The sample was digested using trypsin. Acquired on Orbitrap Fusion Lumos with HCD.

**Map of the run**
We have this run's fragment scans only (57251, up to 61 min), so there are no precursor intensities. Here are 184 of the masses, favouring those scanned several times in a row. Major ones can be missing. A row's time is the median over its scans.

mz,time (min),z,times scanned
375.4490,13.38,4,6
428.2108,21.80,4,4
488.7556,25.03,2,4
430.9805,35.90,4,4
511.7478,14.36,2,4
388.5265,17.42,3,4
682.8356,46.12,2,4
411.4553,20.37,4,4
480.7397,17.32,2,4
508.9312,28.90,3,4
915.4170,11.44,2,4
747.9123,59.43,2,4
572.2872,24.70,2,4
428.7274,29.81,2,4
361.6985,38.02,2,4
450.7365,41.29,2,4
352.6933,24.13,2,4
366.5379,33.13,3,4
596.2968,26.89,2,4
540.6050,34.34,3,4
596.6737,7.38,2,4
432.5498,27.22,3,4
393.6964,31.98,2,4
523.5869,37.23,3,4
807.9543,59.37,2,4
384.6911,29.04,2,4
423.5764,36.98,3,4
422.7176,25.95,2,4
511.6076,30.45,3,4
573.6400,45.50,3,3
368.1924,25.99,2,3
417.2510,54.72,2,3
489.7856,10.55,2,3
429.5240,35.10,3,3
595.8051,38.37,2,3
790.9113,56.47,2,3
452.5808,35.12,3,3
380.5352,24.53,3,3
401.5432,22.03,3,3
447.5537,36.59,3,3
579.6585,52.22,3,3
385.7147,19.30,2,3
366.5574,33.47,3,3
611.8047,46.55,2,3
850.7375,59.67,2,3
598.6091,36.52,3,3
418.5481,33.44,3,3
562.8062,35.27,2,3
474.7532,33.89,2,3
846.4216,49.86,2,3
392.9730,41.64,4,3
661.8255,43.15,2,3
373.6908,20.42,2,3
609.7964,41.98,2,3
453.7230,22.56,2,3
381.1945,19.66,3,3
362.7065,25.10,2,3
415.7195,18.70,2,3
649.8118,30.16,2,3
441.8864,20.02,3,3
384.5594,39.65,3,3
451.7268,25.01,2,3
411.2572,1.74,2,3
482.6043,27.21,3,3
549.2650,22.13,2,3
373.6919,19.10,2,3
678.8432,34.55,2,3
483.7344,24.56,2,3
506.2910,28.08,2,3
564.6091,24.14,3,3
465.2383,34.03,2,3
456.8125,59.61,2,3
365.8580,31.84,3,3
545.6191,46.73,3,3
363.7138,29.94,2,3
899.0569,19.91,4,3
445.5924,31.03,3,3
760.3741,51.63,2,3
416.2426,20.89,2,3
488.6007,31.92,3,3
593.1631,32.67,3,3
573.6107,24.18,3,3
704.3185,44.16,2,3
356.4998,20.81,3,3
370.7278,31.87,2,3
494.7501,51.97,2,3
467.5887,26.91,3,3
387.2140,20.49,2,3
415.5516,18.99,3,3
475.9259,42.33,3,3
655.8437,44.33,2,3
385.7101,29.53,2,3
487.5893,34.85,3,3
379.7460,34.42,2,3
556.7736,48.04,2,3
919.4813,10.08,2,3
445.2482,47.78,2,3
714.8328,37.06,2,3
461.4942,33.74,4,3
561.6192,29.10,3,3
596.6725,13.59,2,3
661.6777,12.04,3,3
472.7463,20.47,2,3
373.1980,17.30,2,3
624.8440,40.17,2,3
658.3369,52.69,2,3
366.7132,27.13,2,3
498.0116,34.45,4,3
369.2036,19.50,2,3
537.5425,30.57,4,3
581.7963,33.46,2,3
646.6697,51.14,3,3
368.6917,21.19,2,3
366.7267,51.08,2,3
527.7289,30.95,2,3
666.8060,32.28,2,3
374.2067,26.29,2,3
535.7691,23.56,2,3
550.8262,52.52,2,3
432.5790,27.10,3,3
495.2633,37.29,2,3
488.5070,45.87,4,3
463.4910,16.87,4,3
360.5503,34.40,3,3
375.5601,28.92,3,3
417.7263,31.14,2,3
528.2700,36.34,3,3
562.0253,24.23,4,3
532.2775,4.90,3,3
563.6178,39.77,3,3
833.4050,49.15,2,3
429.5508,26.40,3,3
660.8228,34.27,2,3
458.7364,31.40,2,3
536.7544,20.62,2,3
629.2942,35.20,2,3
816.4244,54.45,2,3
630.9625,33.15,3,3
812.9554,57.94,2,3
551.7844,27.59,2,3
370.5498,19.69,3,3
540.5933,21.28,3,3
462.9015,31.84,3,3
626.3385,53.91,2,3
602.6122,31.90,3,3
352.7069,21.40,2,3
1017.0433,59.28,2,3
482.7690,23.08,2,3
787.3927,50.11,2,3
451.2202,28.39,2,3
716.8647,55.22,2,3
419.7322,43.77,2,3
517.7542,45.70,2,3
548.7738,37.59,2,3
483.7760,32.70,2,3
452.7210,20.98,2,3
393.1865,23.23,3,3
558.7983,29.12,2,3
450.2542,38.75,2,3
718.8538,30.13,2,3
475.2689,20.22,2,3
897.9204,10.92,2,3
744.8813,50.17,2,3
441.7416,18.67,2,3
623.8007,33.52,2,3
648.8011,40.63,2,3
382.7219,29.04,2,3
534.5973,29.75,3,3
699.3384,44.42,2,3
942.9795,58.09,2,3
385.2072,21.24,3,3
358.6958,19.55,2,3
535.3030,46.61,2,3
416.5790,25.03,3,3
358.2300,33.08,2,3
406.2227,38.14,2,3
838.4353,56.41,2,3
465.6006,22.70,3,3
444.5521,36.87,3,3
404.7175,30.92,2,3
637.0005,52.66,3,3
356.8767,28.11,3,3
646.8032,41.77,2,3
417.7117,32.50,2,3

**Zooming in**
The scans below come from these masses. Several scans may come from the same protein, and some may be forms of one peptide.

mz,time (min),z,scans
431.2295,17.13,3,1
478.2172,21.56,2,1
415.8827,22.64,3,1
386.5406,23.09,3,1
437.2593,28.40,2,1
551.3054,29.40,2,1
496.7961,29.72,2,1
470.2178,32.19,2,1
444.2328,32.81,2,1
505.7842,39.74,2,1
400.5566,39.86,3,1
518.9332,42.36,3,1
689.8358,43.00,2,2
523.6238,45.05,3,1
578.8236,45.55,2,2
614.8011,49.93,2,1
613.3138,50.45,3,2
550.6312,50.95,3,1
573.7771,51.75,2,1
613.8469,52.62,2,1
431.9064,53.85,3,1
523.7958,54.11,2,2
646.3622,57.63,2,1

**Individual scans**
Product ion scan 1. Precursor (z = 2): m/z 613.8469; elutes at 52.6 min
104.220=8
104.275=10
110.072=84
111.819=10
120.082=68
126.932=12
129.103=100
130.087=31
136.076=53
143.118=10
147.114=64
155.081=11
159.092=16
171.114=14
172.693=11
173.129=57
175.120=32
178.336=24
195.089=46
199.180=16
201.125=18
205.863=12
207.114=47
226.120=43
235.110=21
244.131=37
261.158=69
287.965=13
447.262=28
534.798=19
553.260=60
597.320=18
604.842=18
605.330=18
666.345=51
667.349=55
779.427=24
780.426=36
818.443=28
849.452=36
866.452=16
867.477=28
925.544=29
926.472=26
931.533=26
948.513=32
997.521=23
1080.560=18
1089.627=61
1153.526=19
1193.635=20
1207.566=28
Interpreted peaks: 147.114 is y1 | 261.158 is y2 | 447.262 is y4 | 195.089 is b2 | 553.260 is b5 | 666.345 is b6 | 779.427 is b7 | 129.103 is y1-H2O | 130.087 is y1-NH3 | 244.131 is y2-NH3 | 110.072 is imm H | 667.349 is b6 M+1 | 780.426 is b7 M+1
Sequences that fit:
1. HGMNLLLSVNK as its M+1 isotope	0.99

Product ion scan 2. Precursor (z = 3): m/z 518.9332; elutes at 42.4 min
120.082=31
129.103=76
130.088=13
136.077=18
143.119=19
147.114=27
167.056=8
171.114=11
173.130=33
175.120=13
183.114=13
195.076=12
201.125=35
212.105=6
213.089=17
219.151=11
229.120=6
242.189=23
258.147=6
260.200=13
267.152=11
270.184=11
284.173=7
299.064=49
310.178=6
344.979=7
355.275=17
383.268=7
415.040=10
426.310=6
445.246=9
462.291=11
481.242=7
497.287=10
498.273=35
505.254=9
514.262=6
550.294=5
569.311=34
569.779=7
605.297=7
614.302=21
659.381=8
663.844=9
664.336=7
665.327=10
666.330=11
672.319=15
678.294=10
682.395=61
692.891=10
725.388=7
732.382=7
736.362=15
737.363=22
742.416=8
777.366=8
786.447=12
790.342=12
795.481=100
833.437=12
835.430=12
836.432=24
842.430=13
Interpreted peaks: 147.114 is y1 | 732.382 is y6 | 833.437 is y7 | 514.262 is y9^2 | 614.302 is y11^2 | 663.844 is y12^2 | 229.120 is b2 | 129.103 is y1-H2O | 130.088 is y1-NH3 | 258.147 is y2-H2O | 505.254 is y9-H2O^2 | 569.779 is y10-H2O^2 | 605.297 is y11-H2O^2 | 310.178 is b3-H2O | 201.125 is a2
Sequences that fit:
1. EVVAEGHTIEDVEK	0.90

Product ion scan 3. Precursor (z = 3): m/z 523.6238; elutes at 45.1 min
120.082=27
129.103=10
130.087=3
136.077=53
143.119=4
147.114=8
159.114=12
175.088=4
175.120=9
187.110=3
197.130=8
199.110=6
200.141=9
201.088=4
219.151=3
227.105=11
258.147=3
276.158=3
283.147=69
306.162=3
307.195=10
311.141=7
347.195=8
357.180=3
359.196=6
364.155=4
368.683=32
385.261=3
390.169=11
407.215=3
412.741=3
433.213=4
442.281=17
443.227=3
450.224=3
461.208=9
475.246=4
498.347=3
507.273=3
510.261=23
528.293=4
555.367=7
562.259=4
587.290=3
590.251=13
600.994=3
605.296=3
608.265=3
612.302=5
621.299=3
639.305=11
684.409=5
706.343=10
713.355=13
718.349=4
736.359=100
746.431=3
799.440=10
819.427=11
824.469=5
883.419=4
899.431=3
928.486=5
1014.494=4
Interpreted peaks: 175.120 is y1 | 385.261 is y3 | 442.281 is y4 | 555.367 is y5 | 684.409 is y6 | 799.440 is y7 | 928.486 is y8 | 528.293 is b4 | 443.227 is b7^2 | 1014.494 is b8
Sequences that fit:
1. RKDQIEDEIGPLR	0.90
Probably co-isolated: YFPEYAEK [z=2] - 147.114 is y1 | 276.158 is y2 | 311.141 is b2 | 347.195 is y3 | 510.261 is y4 | 639.305 is y5 | 736.359 is y6

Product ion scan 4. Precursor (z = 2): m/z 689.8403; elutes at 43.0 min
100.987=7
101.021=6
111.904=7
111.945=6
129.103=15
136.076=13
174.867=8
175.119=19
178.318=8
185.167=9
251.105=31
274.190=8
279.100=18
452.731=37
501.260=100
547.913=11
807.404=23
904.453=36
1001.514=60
Interpreted peaks: 175.119 is y1 | 807.404 is y9 | 904.453 is y10 | 452.731 is y10^2 | 1001.514 is y11 | 501.260 is y11^2 | 279.100 is b2 | 251.105 is a2 | 136.076 is imm Y
Sequences that fit:
1. DYVPPGGSSGSSIR	0.90

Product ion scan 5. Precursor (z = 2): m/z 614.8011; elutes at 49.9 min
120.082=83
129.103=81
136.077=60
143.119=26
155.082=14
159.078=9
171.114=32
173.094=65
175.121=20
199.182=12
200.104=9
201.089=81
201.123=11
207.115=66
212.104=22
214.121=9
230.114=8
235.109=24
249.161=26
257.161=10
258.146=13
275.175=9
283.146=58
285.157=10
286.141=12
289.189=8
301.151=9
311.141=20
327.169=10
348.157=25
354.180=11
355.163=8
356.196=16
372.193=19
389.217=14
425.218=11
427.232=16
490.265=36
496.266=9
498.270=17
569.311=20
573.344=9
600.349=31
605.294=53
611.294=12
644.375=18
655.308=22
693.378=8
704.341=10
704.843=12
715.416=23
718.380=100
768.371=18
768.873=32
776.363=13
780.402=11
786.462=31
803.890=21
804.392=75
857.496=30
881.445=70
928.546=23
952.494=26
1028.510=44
Interpreted peaks: 275.175 is y2 | 389.217 is y3 | 490.265 is y4 | 605.294 is y5 | 718.380 is y6 | 881.445 is y7 | 1028.510 is y8 | 201.089 is b2 | 348.157 is b3 | 129.103 is y1-H2O | 257.161 is y2-H2O | 258.146 is y2-NH3 | 372.193 is y3-NH3 | 173.094 is a2 | 120.082 is imm F | 136.077 is imm Y
Sequences that fit:
1. AEFYLDTNQK	0.99

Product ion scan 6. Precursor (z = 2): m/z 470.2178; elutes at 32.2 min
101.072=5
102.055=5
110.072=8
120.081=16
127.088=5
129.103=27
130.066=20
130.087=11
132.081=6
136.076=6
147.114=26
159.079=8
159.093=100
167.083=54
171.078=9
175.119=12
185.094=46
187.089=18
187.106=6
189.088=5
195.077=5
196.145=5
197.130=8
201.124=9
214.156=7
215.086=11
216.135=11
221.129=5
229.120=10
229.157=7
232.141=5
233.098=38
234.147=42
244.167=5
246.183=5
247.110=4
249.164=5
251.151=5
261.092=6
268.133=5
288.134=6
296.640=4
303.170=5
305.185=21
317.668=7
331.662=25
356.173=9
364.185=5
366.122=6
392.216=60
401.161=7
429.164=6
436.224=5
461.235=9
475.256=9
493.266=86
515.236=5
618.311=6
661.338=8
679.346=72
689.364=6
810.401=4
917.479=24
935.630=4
Interpreted peaks: 147.114 is y1 | 234.147 is y2 | 305.185 is y3 | 392.216 is y4 | 493.266 is y5 | 679.346 is y6 | 261.092 is b2 | 129.103 is y1-H2O | 130.087 is y1-NH3 | 216.135 is y2-H2O | 475.256 is y5-H2O | 661.338 is y6-H2O | 331.662 is y6-NH3^2 | 429.164 is b3-H2O | 102.055 is a1 | 233.098 is a2 | 159.079 is internal SA | 171.078 is internal TS-H2O | 189.088 is internal TS | 288.134 is internal WT | 159.093 is imm W
Sequences that fit:
1. EMWTSASK	0.99

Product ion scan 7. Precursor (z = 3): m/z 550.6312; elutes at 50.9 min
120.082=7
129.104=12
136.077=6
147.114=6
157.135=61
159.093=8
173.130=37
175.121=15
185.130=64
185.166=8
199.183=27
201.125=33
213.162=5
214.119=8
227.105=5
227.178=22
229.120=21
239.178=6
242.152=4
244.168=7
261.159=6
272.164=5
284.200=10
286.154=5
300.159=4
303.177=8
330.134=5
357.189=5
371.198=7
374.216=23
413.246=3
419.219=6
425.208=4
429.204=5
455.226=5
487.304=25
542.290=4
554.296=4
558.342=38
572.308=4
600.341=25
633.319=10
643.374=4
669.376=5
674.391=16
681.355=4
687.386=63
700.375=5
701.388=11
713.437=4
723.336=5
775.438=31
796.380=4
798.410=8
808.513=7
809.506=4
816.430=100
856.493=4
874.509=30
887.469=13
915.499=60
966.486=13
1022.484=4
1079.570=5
Interpreted peaks: 147.114 is y1 | 244.168 is y2 | 681.355 is y5 | 796.380 is y6 | 966.486 is y8 | 1079.570 is y9 | 633.319 is y11^2 | 201.125 is b2 | 272.164 is b3 | 129.104 is y1-H2O | 173.130 is a2 | 136.077 is imm Y
Sequences that fit:
1. TVAIGEIGLDYHHPK	0.90
Probably co-isolated: ALVEEALAQR [z=2] - 175.121 is y1 | 185.130 is b2 | 284.200 is b3 | 374.216 is y3 | 413.246 is b4 | 487.304 is y4 | 542.290 is b5 | 558.342 is y5 | 687.386 is y6 | 816.430 is y7 | 915.499 is y8

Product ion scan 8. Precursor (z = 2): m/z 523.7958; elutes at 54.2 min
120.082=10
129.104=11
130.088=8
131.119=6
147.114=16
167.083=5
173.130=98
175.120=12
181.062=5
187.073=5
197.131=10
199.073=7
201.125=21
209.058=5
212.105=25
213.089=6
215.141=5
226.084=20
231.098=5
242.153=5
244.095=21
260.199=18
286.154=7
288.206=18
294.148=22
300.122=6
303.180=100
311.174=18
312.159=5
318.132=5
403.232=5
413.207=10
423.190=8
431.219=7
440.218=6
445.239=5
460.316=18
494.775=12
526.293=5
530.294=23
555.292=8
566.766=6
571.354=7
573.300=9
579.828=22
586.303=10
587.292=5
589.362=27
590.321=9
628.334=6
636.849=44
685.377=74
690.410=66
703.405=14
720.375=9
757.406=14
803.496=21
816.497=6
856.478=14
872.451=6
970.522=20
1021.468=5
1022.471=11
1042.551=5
Interpreted peaks: 147.114 is y1 | 260.199 is y2 | 460.316 is y4 | 589.362 is y5 | 690.410 is y6 | 803.496 is y7 | 244.095 is b2 | 129.104 is y1-H2O | 130.088 is y1-NH3 | 571.354 is y5-H2O | 226.084 is b2-H2O | 440.218 is b4-H2O | 300.122 is internal TES-H2O | 318.132 is internal TES | 431.219 is internal LTES
Sequences that fit:
1. ENLTESLLK	0.99

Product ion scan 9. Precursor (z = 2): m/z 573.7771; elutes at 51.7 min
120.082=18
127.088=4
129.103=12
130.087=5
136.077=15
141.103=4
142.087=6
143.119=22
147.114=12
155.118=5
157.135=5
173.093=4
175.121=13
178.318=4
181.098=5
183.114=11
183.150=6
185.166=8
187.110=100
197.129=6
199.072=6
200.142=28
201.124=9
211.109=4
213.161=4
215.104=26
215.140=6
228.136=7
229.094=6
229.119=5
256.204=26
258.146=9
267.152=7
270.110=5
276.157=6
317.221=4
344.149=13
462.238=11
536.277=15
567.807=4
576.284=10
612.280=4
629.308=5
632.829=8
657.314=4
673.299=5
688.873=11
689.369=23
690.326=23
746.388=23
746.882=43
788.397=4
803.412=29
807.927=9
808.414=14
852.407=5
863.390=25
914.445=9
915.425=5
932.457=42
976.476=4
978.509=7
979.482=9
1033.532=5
Interpreted peaks: 147.114 is y1 | 276.157 is y2 | 462.238 is y3 | 576.284 is y4 | 690.326 is y5 | 803.412 is y6 | 932.457 is y7 | 215.104 is b2 | 344.149 is b3 | 129.103 is y1-H2O | 130.087 is y1-NH3 | 258.146 is y2-H2O | 673.299 is y5-NH3 | 914.445 is y7-H2O | 915.425 is y7-NH3 | 187.110 is a2
Sequences that fit:
1. DVEINNWEK	0.90

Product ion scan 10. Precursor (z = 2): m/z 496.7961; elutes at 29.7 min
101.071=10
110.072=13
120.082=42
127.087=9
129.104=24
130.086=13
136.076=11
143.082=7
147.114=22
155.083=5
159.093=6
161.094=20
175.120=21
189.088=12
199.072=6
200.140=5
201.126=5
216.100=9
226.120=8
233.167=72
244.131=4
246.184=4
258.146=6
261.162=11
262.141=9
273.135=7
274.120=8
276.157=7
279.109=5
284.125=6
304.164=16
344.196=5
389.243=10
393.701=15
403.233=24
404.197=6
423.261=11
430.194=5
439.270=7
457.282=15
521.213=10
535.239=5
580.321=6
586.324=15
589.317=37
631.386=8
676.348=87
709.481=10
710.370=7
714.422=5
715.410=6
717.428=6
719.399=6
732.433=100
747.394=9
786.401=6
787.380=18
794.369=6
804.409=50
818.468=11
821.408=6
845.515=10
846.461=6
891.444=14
Interpreted peaks: 147.114 is y1 | 276.157 is y2 | 389.243 is y3 | 631.386 is y5 | 732.433 is y6 | 845.515 is y7 | 423.261 is y7^2 | 261.162 is b2 | 717.428 is b6 | 129.104 is y1-H2O | 130.086 is y1-NH3 | 258.146 is y2-H2O | 714.422 is y6-H2O | 715.410 is y6-NH3 | 344.196 is b3-H2O | 233.167 is a2 | 457.282 is internal ITNK | 120.082 is imm F
Sequences that fit:
1. FITNKLEK	0.99
Probably co-isolated: TSQSWVER [z=2] - 175.120 is y1 | 189.088 is b2 | 304.164 is y2 | 403.233 is y3 | 589.317 is y4 | 676.348 is y5 | 804.409 is y6 | 891.444 is y7

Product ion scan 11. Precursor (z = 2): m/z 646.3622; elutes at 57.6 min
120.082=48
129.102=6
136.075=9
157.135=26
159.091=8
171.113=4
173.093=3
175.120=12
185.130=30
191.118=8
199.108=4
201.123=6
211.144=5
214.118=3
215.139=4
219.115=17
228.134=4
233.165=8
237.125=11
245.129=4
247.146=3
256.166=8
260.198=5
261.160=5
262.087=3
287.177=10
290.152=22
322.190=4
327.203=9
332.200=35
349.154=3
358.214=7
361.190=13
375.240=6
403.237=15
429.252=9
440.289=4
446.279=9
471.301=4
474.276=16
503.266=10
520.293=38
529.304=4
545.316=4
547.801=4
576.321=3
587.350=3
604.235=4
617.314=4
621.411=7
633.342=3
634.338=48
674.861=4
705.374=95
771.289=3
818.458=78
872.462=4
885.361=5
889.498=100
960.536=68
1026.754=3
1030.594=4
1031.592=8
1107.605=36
Interpreted peaks: 175.120 is y1 | 322.190 is y2 | 520.293 is y4 | 634.338 is y5 | 705.374 is y6 | 818.458 is y7 | 889.498 is y8 | 960.536 is y9 | 1107.605 is y10 | 185.130 is b2 | 332.200 is b3 | 403.237 is b4 | 474.276 is b5 | 503.266 is y4-NH3 | 617.314 is y5-NH3 | 872.462 is y8-NH3 | 157.135 is a2 | 375.240 is a4 | 446.279 is a5 | 171.113 is internal PT-CO | 191.118 is internal FA-CO | 199.108 is internal PT | 219.115 is internal FA | 233.165 is internal LF-CO | 256.166 is internal AAL | 261.160 is internal LF | 290.152 is internal FAA | 327.203 is internal AALA | 120.082 is imm F
Sequences that fit:
1. ALFAALANPTFR	0.90

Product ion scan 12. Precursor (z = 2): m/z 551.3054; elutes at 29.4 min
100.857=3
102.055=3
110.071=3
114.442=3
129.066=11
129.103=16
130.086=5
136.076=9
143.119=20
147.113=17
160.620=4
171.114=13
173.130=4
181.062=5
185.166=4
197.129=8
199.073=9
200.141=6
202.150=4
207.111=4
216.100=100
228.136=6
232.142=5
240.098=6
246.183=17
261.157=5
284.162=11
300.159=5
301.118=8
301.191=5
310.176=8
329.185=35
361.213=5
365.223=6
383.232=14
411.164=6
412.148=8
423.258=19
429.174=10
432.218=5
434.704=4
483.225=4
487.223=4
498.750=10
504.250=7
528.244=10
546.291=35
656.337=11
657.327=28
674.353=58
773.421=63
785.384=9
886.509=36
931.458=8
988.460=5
Interpreted peaks: 147.113 is y1 | 246.183 is y2 | 361.213 is y3 | 546.291 is y5 | 674.353 is y6 | 773.421 is y7 | 886.509 is y8 | 216.100 is b2 | 329.185 is b3 | 129.103 is y1-H2O | 130.086 is y1-NH3 | 656.337 is y6-H2O | 657.327 is y6-NH3 | 199.073 is b2-NH3 | 301.191 is a3 | 200.141 is internal NL-CO | 228.136 is internal NL | 301.118 is internal GQD | 429.174 is internal QGQD
Sequences that fit:
1. TNLVQGQDVK	0.99

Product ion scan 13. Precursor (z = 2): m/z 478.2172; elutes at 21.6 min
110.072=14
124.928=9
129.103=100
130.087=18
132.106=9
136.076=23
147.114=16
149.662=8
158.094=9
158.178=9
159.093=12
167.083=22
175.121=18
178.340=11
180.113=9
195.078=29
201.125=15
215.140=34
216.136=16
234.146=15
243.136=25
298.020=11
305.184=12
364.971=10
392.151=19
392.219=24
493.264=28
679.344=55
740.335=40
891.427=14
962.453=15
Relative to scan 6, this peptide measures about 16.00 Da heavier. Recurring here: that scan's y1, y2, y3, y4, y5 and y6.
Interpreted peaks: 147.114 is y1 | 234.146 is y2 | 305.184 is y3 | 392.219 is y4 | 493.264 is y5 | 679.344 is y6 | 129.103 is y1-H2O | 130.087 is y1-NH3 | 216.136 is y2-H2O | 159.093 is imm W
Sequences that fit:
1. EM[Oxidation]WTSASK	0.99

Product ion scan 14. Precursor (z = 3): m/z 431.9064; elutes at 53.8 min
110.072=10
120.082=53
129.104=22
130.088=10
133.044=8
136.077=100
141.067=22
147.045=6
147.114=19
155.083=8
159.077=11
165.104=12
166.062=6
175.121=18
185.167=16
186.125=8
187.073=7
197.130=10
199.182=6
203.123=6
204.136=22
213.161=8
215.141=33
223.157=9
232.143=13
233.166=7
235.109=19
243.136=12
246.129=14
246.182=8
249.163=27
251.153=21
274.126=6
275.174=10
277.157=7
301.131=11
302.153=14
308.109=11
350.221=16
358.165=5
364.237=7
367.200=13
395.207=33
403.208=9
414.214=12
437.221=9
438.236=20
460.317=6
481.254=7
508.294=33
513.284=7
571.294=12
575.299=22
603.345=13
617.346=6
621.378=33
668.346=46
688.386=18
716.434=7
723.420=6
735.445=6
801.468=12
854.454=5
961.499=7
Interpreted peaks: 147.114 is y1 | 204.136 is y2 | 367.200 is y3 | 571.294 is y5 | 668.346 is y6 | 403.208 is y7^2 | 277.157 is b2 | 723.420 is b6 | 129.104 is y1-H2O | 130.088 is y1-NH3 | 186.125 is y2-H2O | 249.163 is a2 | 302.153 is internal PGF | 350.221 is internal VLH | 110.072 is imm H | 120.082 is imm F | 136.077 is imm Y
Sequences that fit:
1. YLVLHPGFYGK	0.99

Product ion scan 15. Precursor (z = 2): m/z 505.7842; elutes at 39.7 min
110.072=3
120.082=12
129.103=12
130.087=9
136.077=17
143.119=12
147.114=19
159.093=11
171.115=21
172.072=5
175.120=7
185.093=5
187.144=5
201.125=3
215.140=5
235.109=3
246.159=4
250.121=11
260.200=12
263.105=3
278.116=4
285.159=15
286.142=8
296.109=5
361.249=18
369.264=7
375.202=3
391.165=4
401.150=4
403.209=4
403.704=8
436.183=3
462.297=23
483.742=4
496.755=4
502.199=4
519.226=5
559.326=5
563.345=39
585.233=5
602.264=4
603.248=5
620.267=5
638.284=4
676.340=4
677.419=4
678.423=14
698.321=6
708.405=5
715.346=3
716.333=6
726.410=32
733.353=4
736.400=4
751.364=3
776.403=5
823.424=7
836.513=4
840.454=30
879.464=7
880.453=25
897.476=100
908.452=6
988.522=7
Interpreted peaks: 147.114 is y1 | 260.200 is y2 | 361.249 is y3 | 462.297 is y4 | 563.345 is y5 | 726.410 is y6 | 840.454 is y7 | 897.476 is y8 | 171.115 is b2 | 285.159 is b3 | 751.364 is b7 | 129.103 is y1-H2O | 130.087 is y1-NH3 | 708.405 is y6-H2O | 823.424 is y7-NH3 | 879.464 is y8-H2O | 880.453 is y8-NH3 | 733.353 is b7-H2O | 143.119 is a2 | 172.072 is internal GN | 187.144 is internal TI-CO | 215.140 is internal TI | 250.121 is internal NY-CO | 278.116 is internal NY | 136.077 is imm Y
Sequences that fit:
1. LGNYTTTIK	0.99

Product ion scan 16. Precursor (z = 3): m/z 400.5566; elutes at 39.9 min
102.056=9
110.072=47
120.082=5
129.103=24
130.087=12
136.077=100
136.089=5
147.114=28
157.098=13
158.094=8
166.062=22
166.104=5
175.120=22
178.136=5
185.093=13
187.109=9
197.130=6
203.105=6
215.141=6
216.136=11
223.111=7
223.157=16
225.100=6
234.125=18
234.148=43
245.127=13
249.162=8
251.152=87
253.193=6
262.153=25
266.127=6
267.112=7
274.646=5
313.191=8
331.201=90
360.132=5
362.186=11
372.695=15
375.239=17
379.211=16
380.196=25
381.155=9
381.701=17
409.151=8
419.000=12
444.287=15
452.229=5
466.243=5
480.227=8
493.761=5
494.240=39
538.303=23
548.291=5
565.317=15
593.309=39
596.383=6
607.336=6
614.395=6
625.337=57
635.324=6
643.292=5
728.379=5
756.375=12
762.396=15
Interpreted peaks: 147.114 is y1 | 234.148 is y2 | 331.201 is y3 | 166.104 is y3^2 | 444.287 is y4 | 251.152 is b2 | 380.196 is b3 | 494.240 is b4 | 593.309 is b5 | 756.375 is b6 | 129.103 is y1-H2O | 130.087 is y1-NH3 | 216.136 is y2-H2O | 313.191 is y3-H2O | 157.098 is y3-H2O^2 | 362.186 is b3-H2O | 223.157 is a2 | 466.243 is a4 | 565.317 is a5 | 728.379 is a6 | 185.093 is internal PS | 267.112 is internal HE | 381.155 is internal HEN | 480.227 is internal HENV | 102.056 is imm E | 110.072 is imm H | 136.077 is imm Y
Sequences that fit:
1. LHENVYIPSK	0.99

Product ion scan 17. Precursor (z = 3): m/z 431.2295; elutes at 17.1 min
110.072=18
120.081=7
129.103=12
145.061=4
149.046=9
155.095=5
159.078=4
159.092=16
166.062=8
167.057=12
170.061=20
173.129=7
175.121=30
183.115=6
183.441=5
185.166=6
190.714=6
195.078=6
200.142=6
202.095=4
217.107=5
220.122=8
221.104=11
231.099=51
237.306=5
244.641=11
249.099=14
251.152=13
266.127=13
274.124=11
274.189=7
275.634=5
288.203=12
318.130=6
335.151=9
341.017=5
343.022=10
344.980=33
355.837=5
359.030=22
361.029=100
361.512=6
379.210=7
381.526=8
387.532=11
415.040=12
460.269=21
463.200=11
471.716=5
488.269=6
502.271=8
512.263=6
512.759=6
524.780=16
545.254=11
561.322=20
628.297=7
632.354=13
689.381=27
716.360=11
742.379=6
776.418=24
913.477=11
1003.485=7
Interpreted peaks: 175.121 is y1 | 274.189 is y2 | 460.269 is y3 | 561.322 is y4 | 632.354 is y5 | 689.381 is y6 | 776.418 is y7 | 913.477 is y8 | 251.152 is b2 | 379.210 is b3 | 512.263 is y9-H2O^2 | 512.759 is y9-NH3^2 | 110.072 is imm H | 159.092 is imm W
Sequences that fit:
1. LHQHSGATWVR	0.99

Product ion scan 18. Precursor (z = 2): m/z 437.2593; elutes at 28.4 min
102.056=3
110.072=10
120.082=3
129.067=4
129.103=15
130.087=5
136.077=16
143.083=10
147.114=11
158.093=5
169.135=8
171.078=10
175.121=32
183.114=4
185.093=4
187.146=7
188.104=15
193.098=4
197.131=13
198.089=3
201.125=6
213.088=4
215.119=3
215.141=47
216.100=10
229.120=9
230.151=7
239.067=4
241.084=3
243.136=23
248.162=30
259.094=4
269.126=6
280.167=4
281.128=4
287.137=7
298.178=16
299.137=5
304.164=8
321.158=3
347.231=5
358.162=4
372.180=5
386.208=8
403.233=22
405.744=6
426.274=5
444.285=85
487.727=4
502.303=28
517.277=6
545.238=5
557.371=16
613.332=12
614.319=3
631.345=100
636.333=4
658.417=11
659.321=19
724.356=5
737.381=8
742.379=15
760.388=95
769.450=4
Interpreted peaks: 147.114 is y1 | 248.162 is y2 | 347.231 is y3 | 444.285 is y4 | 557.371 is y5 | 658.417 is y6 | 216.100 is b2 | 129.103 is y1-H2O | 130.087 is y1-NH3 | 230.151 is y2-H2O | 426.274 is y4-H2O | 198.089 is b2-H2O | 299.137 is b3-H2O | 188.104 is a2 | 280.167 is internal PVT-H2O | 298.178 is internal PVT
Sequences that fit:
1. NTTIPVTK	0.99

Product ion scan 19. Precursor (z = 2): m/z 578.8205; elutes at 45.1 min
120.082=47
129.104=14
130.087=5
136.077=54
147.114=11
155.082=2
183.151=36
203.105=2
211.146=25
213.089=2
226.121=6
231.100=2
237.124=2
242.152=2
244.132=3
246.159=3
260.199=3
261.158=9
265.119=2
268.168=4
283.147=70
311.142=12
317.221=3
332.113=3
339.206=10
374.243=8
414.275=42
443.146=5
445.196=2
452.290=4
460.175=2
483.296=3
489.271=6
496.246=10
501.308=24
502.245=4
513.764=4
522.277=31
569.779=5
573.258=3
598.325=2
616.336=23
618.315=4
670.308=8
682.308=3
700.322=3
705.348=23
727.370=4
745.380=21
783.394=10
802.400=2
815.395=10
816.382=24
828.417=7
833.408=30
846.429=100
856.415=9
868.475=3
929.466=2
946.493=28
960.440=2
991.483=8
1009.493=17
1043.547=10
Interpreted peaks: 147.114 is y1 | 261.158 is y2 | 374.243 is y3 | 489.271 is y4 | 618.315 is y5 | 705.348 is y6 | 833.408 is y7 | 946.493 is y8 | 1043.547 is y9 | 522.277 is y9^2 | 211.146 is b2 | 452.290 is b4 | 783.394 is b7 | 129.104 is y1-H2O | 130.087 is y1-NH3 | 244.132 is y2-NH3 | 815.395 is y7-H2O | 816.382 is y7-NH3 | 929.466 is y8-NH3 | 513.764 is y9-NH3^2 | 183.151 is a2 | 332.113 is internal SED | 339.206 is internal PIQ | 445.196 is internal SEDL | 460.175 is internal QSED | 670.308 is internal PIQSED
Sequences that fit:
1. LPIQSEDLNK	0.99
Probably co-isolated: FYTEDSPGLK [z=2] - 260.199 is y2 | 311.142 is b2 | 317.221 is y3 | 414.275 is y4 | 501.308 is y5 | 616.336 is y6 | 745.380 is y7 | 846.429 is y8 | 1009.493 is y9

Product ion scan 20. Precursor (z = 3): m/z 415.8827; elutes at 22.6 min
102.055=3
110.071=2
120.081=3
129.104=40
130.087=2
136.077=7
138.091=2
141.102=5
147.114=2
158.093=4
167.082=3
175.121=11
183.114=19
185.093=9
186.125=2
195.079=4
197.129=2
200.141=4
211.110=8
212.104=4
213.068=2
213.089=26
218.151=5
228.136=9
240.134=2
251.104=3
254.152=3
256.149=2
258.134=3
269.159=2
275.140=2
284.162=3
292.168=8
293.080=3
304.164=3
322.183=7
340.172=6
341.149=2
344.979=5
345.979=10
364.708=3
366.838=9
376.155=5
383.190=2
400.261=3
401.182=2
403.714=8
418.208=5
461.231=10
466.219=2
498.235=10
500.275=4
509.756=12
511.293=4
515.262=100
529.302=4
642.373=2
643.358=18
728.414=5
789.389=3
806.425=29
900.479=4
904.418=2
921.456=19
Interpreted peaks: 175.121 is y1 | 304.164 is y2 | 418.208 is y3 | 515.262 is y4 | 258.134 is y4^2 | 643.358 is y5 | 322.183 is y5^2 | 806.425 is y6 | 403.714 is y6^2 | 921.456 is y7 | 461.231 is y7^2 | 509.756 is y8^2 | 340.172 is y8^3 | 228.136 is b2 | 158.093 is y1-NH3 | 401.182 is y3-NH3 | 498.235 is y4-NH3 | 789.389 is y6-NH3 | 904.418 is y7-NH3 | 211.110 is b2-NH3 | 200.141 is a2 | 185.093 is internal PD-CO | 212.104 is internal NP | 213.089 is internal PD | 292.168 is internal YK | 341.149 is internal PNE | 376.155 is internal PDY | 102.055 is imm E | 136.077 is imm Y
Sequences that fit:
1. INPDYKPNER	0.99

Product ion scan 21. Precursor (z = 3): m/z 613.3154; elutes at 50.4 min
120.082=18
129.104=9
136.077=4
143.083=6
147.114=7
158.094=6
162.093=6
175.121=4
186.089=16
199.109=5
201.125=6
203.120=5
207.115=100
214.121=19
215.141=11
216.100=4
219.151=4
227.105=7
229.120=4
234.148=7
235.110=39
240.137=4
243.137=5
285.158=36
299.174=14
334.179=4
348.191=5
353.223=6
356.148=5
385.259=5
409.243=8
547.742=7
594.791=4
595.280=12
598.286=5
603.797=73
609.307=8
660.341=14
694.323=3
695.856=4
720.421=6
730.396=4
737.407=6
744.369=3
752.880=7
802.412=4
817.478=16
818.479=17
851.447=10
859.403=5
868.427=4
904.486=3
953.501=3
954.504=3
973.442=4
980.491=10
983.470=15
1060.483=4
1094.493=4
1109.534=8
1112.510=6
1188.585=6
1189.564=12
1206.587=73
Interpreted peaks: 147.114 is y1 | 234.148 is y2 | 348.191 is y3 | 609.307 is y5 | 737.407 is y6 | 851.447 is y7 | 980.491 is y8 | 1109.534 is y9 | 1206.587 is y10 | 603.797 is y10^2 | 660.341 is y11^2 | 695.856 is y12^2 | 752.880 is y13^2 | 802.412 is y14^2 | 235.110 is b2 | 334.179 is b3 | 129.104 is y1-H2O | 1188.585 is y10-H2O | 1189.564 is y10-NH3 | 594.791 is y10-H2O^2 | 595.280 is y10-NH3^2 | 744.369 is y13-NH3^2 | 207.115 is a2 | 158.094 is internal NA-CO | 186.089 is internal NA | 199.109 is internal PE-CO | 214.121 is internal VN | 227.105 is internal PE | 285.158 is internal VNA | 299.174 is internal NAL | 356.148 is internal PEE | 598.286 is internal PEENK | 120.082 is imm F
Sequences that fit:
1. SFVNALPEENKNFNSK	0.99

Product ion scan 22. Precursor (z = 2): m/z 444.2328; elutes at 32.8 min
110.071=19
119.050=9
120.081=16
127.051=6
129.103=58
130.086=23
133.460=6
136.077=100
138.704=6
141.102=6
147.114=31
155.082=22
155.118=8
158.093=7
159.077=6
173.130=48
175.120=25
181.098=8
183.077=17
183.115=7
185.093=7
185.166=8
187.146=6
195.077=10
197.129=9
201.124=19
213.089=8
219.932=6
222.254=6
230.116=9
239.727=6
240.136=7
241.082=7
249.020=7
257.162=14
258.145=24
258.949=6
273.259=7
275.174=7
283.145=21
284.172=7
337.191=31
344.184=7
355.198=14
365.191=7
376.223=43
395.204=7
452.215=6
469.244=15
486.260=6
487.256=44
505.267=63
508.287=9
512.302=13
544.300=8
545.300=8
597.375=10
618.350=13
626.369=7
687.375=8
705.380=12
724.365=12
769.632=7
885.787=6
Interpreted peaks: 147.114 is y1 | 275.174 is y2 | 376.223 is y3 | 505.267 is y4 | 618.350 is y5 | 705.380 is y6 | 183.077 is b2 | 129.103 is y1-H2O | 130.086 is y1-NH3 | 257.162 is y2-H2O | 258.145 is y2-NH3 | 487.256 is y4-H2O | 687.375 is y6-H2O | 344.184 is y6-H2O^2 | 365.191 is b4-H2O | 155.082 is a2
Sequences that fit:
1. [Gln->pyro-Glu]-QASLETQK	0.99

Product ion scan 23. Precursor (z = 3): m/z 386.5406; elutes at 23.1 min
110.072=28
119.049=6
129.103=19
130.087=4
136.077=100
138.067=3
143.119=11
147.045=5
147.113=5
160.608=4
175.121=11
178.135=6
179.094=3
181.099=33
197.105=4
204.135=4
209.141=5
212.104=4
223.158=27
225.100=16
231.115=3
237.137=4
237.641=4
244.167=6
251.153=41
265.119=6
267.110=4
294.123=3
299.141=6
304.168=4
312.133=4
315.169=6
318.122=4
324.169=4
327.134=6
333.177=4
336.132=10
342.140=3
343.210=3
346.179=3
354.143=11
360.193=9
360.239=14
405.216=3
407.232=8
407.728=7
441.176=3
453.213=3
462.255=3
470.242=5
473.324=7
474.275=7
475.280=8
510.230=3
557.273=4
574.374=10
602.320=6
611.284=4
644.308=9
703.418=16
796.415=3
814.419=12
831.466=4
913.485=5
Interpreted peaks: 175.121 is y1 | 360.239 is y3 | 473.324 is y4 | 574.374 is y5 | 703.418 is y6 | 327.134 is b2 | 343.210 is y3-NH3 | 407.232 is y7-H2O^2 | 407.728 is y7-NH3^2 | 299.141 is a2 | 136.077 is imm Y
Sequences that fit:
1. YYQETLGKR	0.99

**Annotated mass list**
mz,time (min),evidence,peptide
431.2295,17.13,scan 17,LHQHSGATWVR
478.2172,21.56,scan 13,EM[Oxidation]WTSASK
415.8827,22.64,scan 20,INPDYKPNER
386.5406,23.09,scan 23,YYQETLGKR
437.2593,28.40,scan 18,NTTIPVTK
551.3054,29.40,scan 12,TNLVQGQDVK
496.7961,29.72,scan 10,FITNKLEK
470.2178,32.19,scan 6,EMWTSASK
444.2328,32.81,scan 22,[Gln->pyro-Glu]-QASLETQK
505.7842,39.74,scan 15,LGNYTTTIK
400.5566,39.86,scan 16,LHENVYIPSK
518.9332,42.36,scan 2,EVVAEGHTIEDVEK
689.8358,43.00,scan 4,DYVPPGGSSGSSIR
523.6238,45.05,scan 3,RKDQIEDEIGPLR
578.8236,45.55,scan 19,LPIQSEDLNK
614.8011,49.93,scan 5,AEFYLDTNQK
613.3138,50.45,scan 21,SFVNALPEENKNFNSK
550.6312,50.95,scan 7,TVAIGEIGLDYHHPK
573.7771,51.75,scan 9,DVEINNWEK
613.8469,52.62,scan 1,HGMNLLLSVNK as its M+1 isotope
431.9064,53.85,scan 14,YLVLHPGFYGK
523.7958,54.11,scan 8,ENLTESLLK
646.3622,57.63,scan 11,ALFAALANPTFR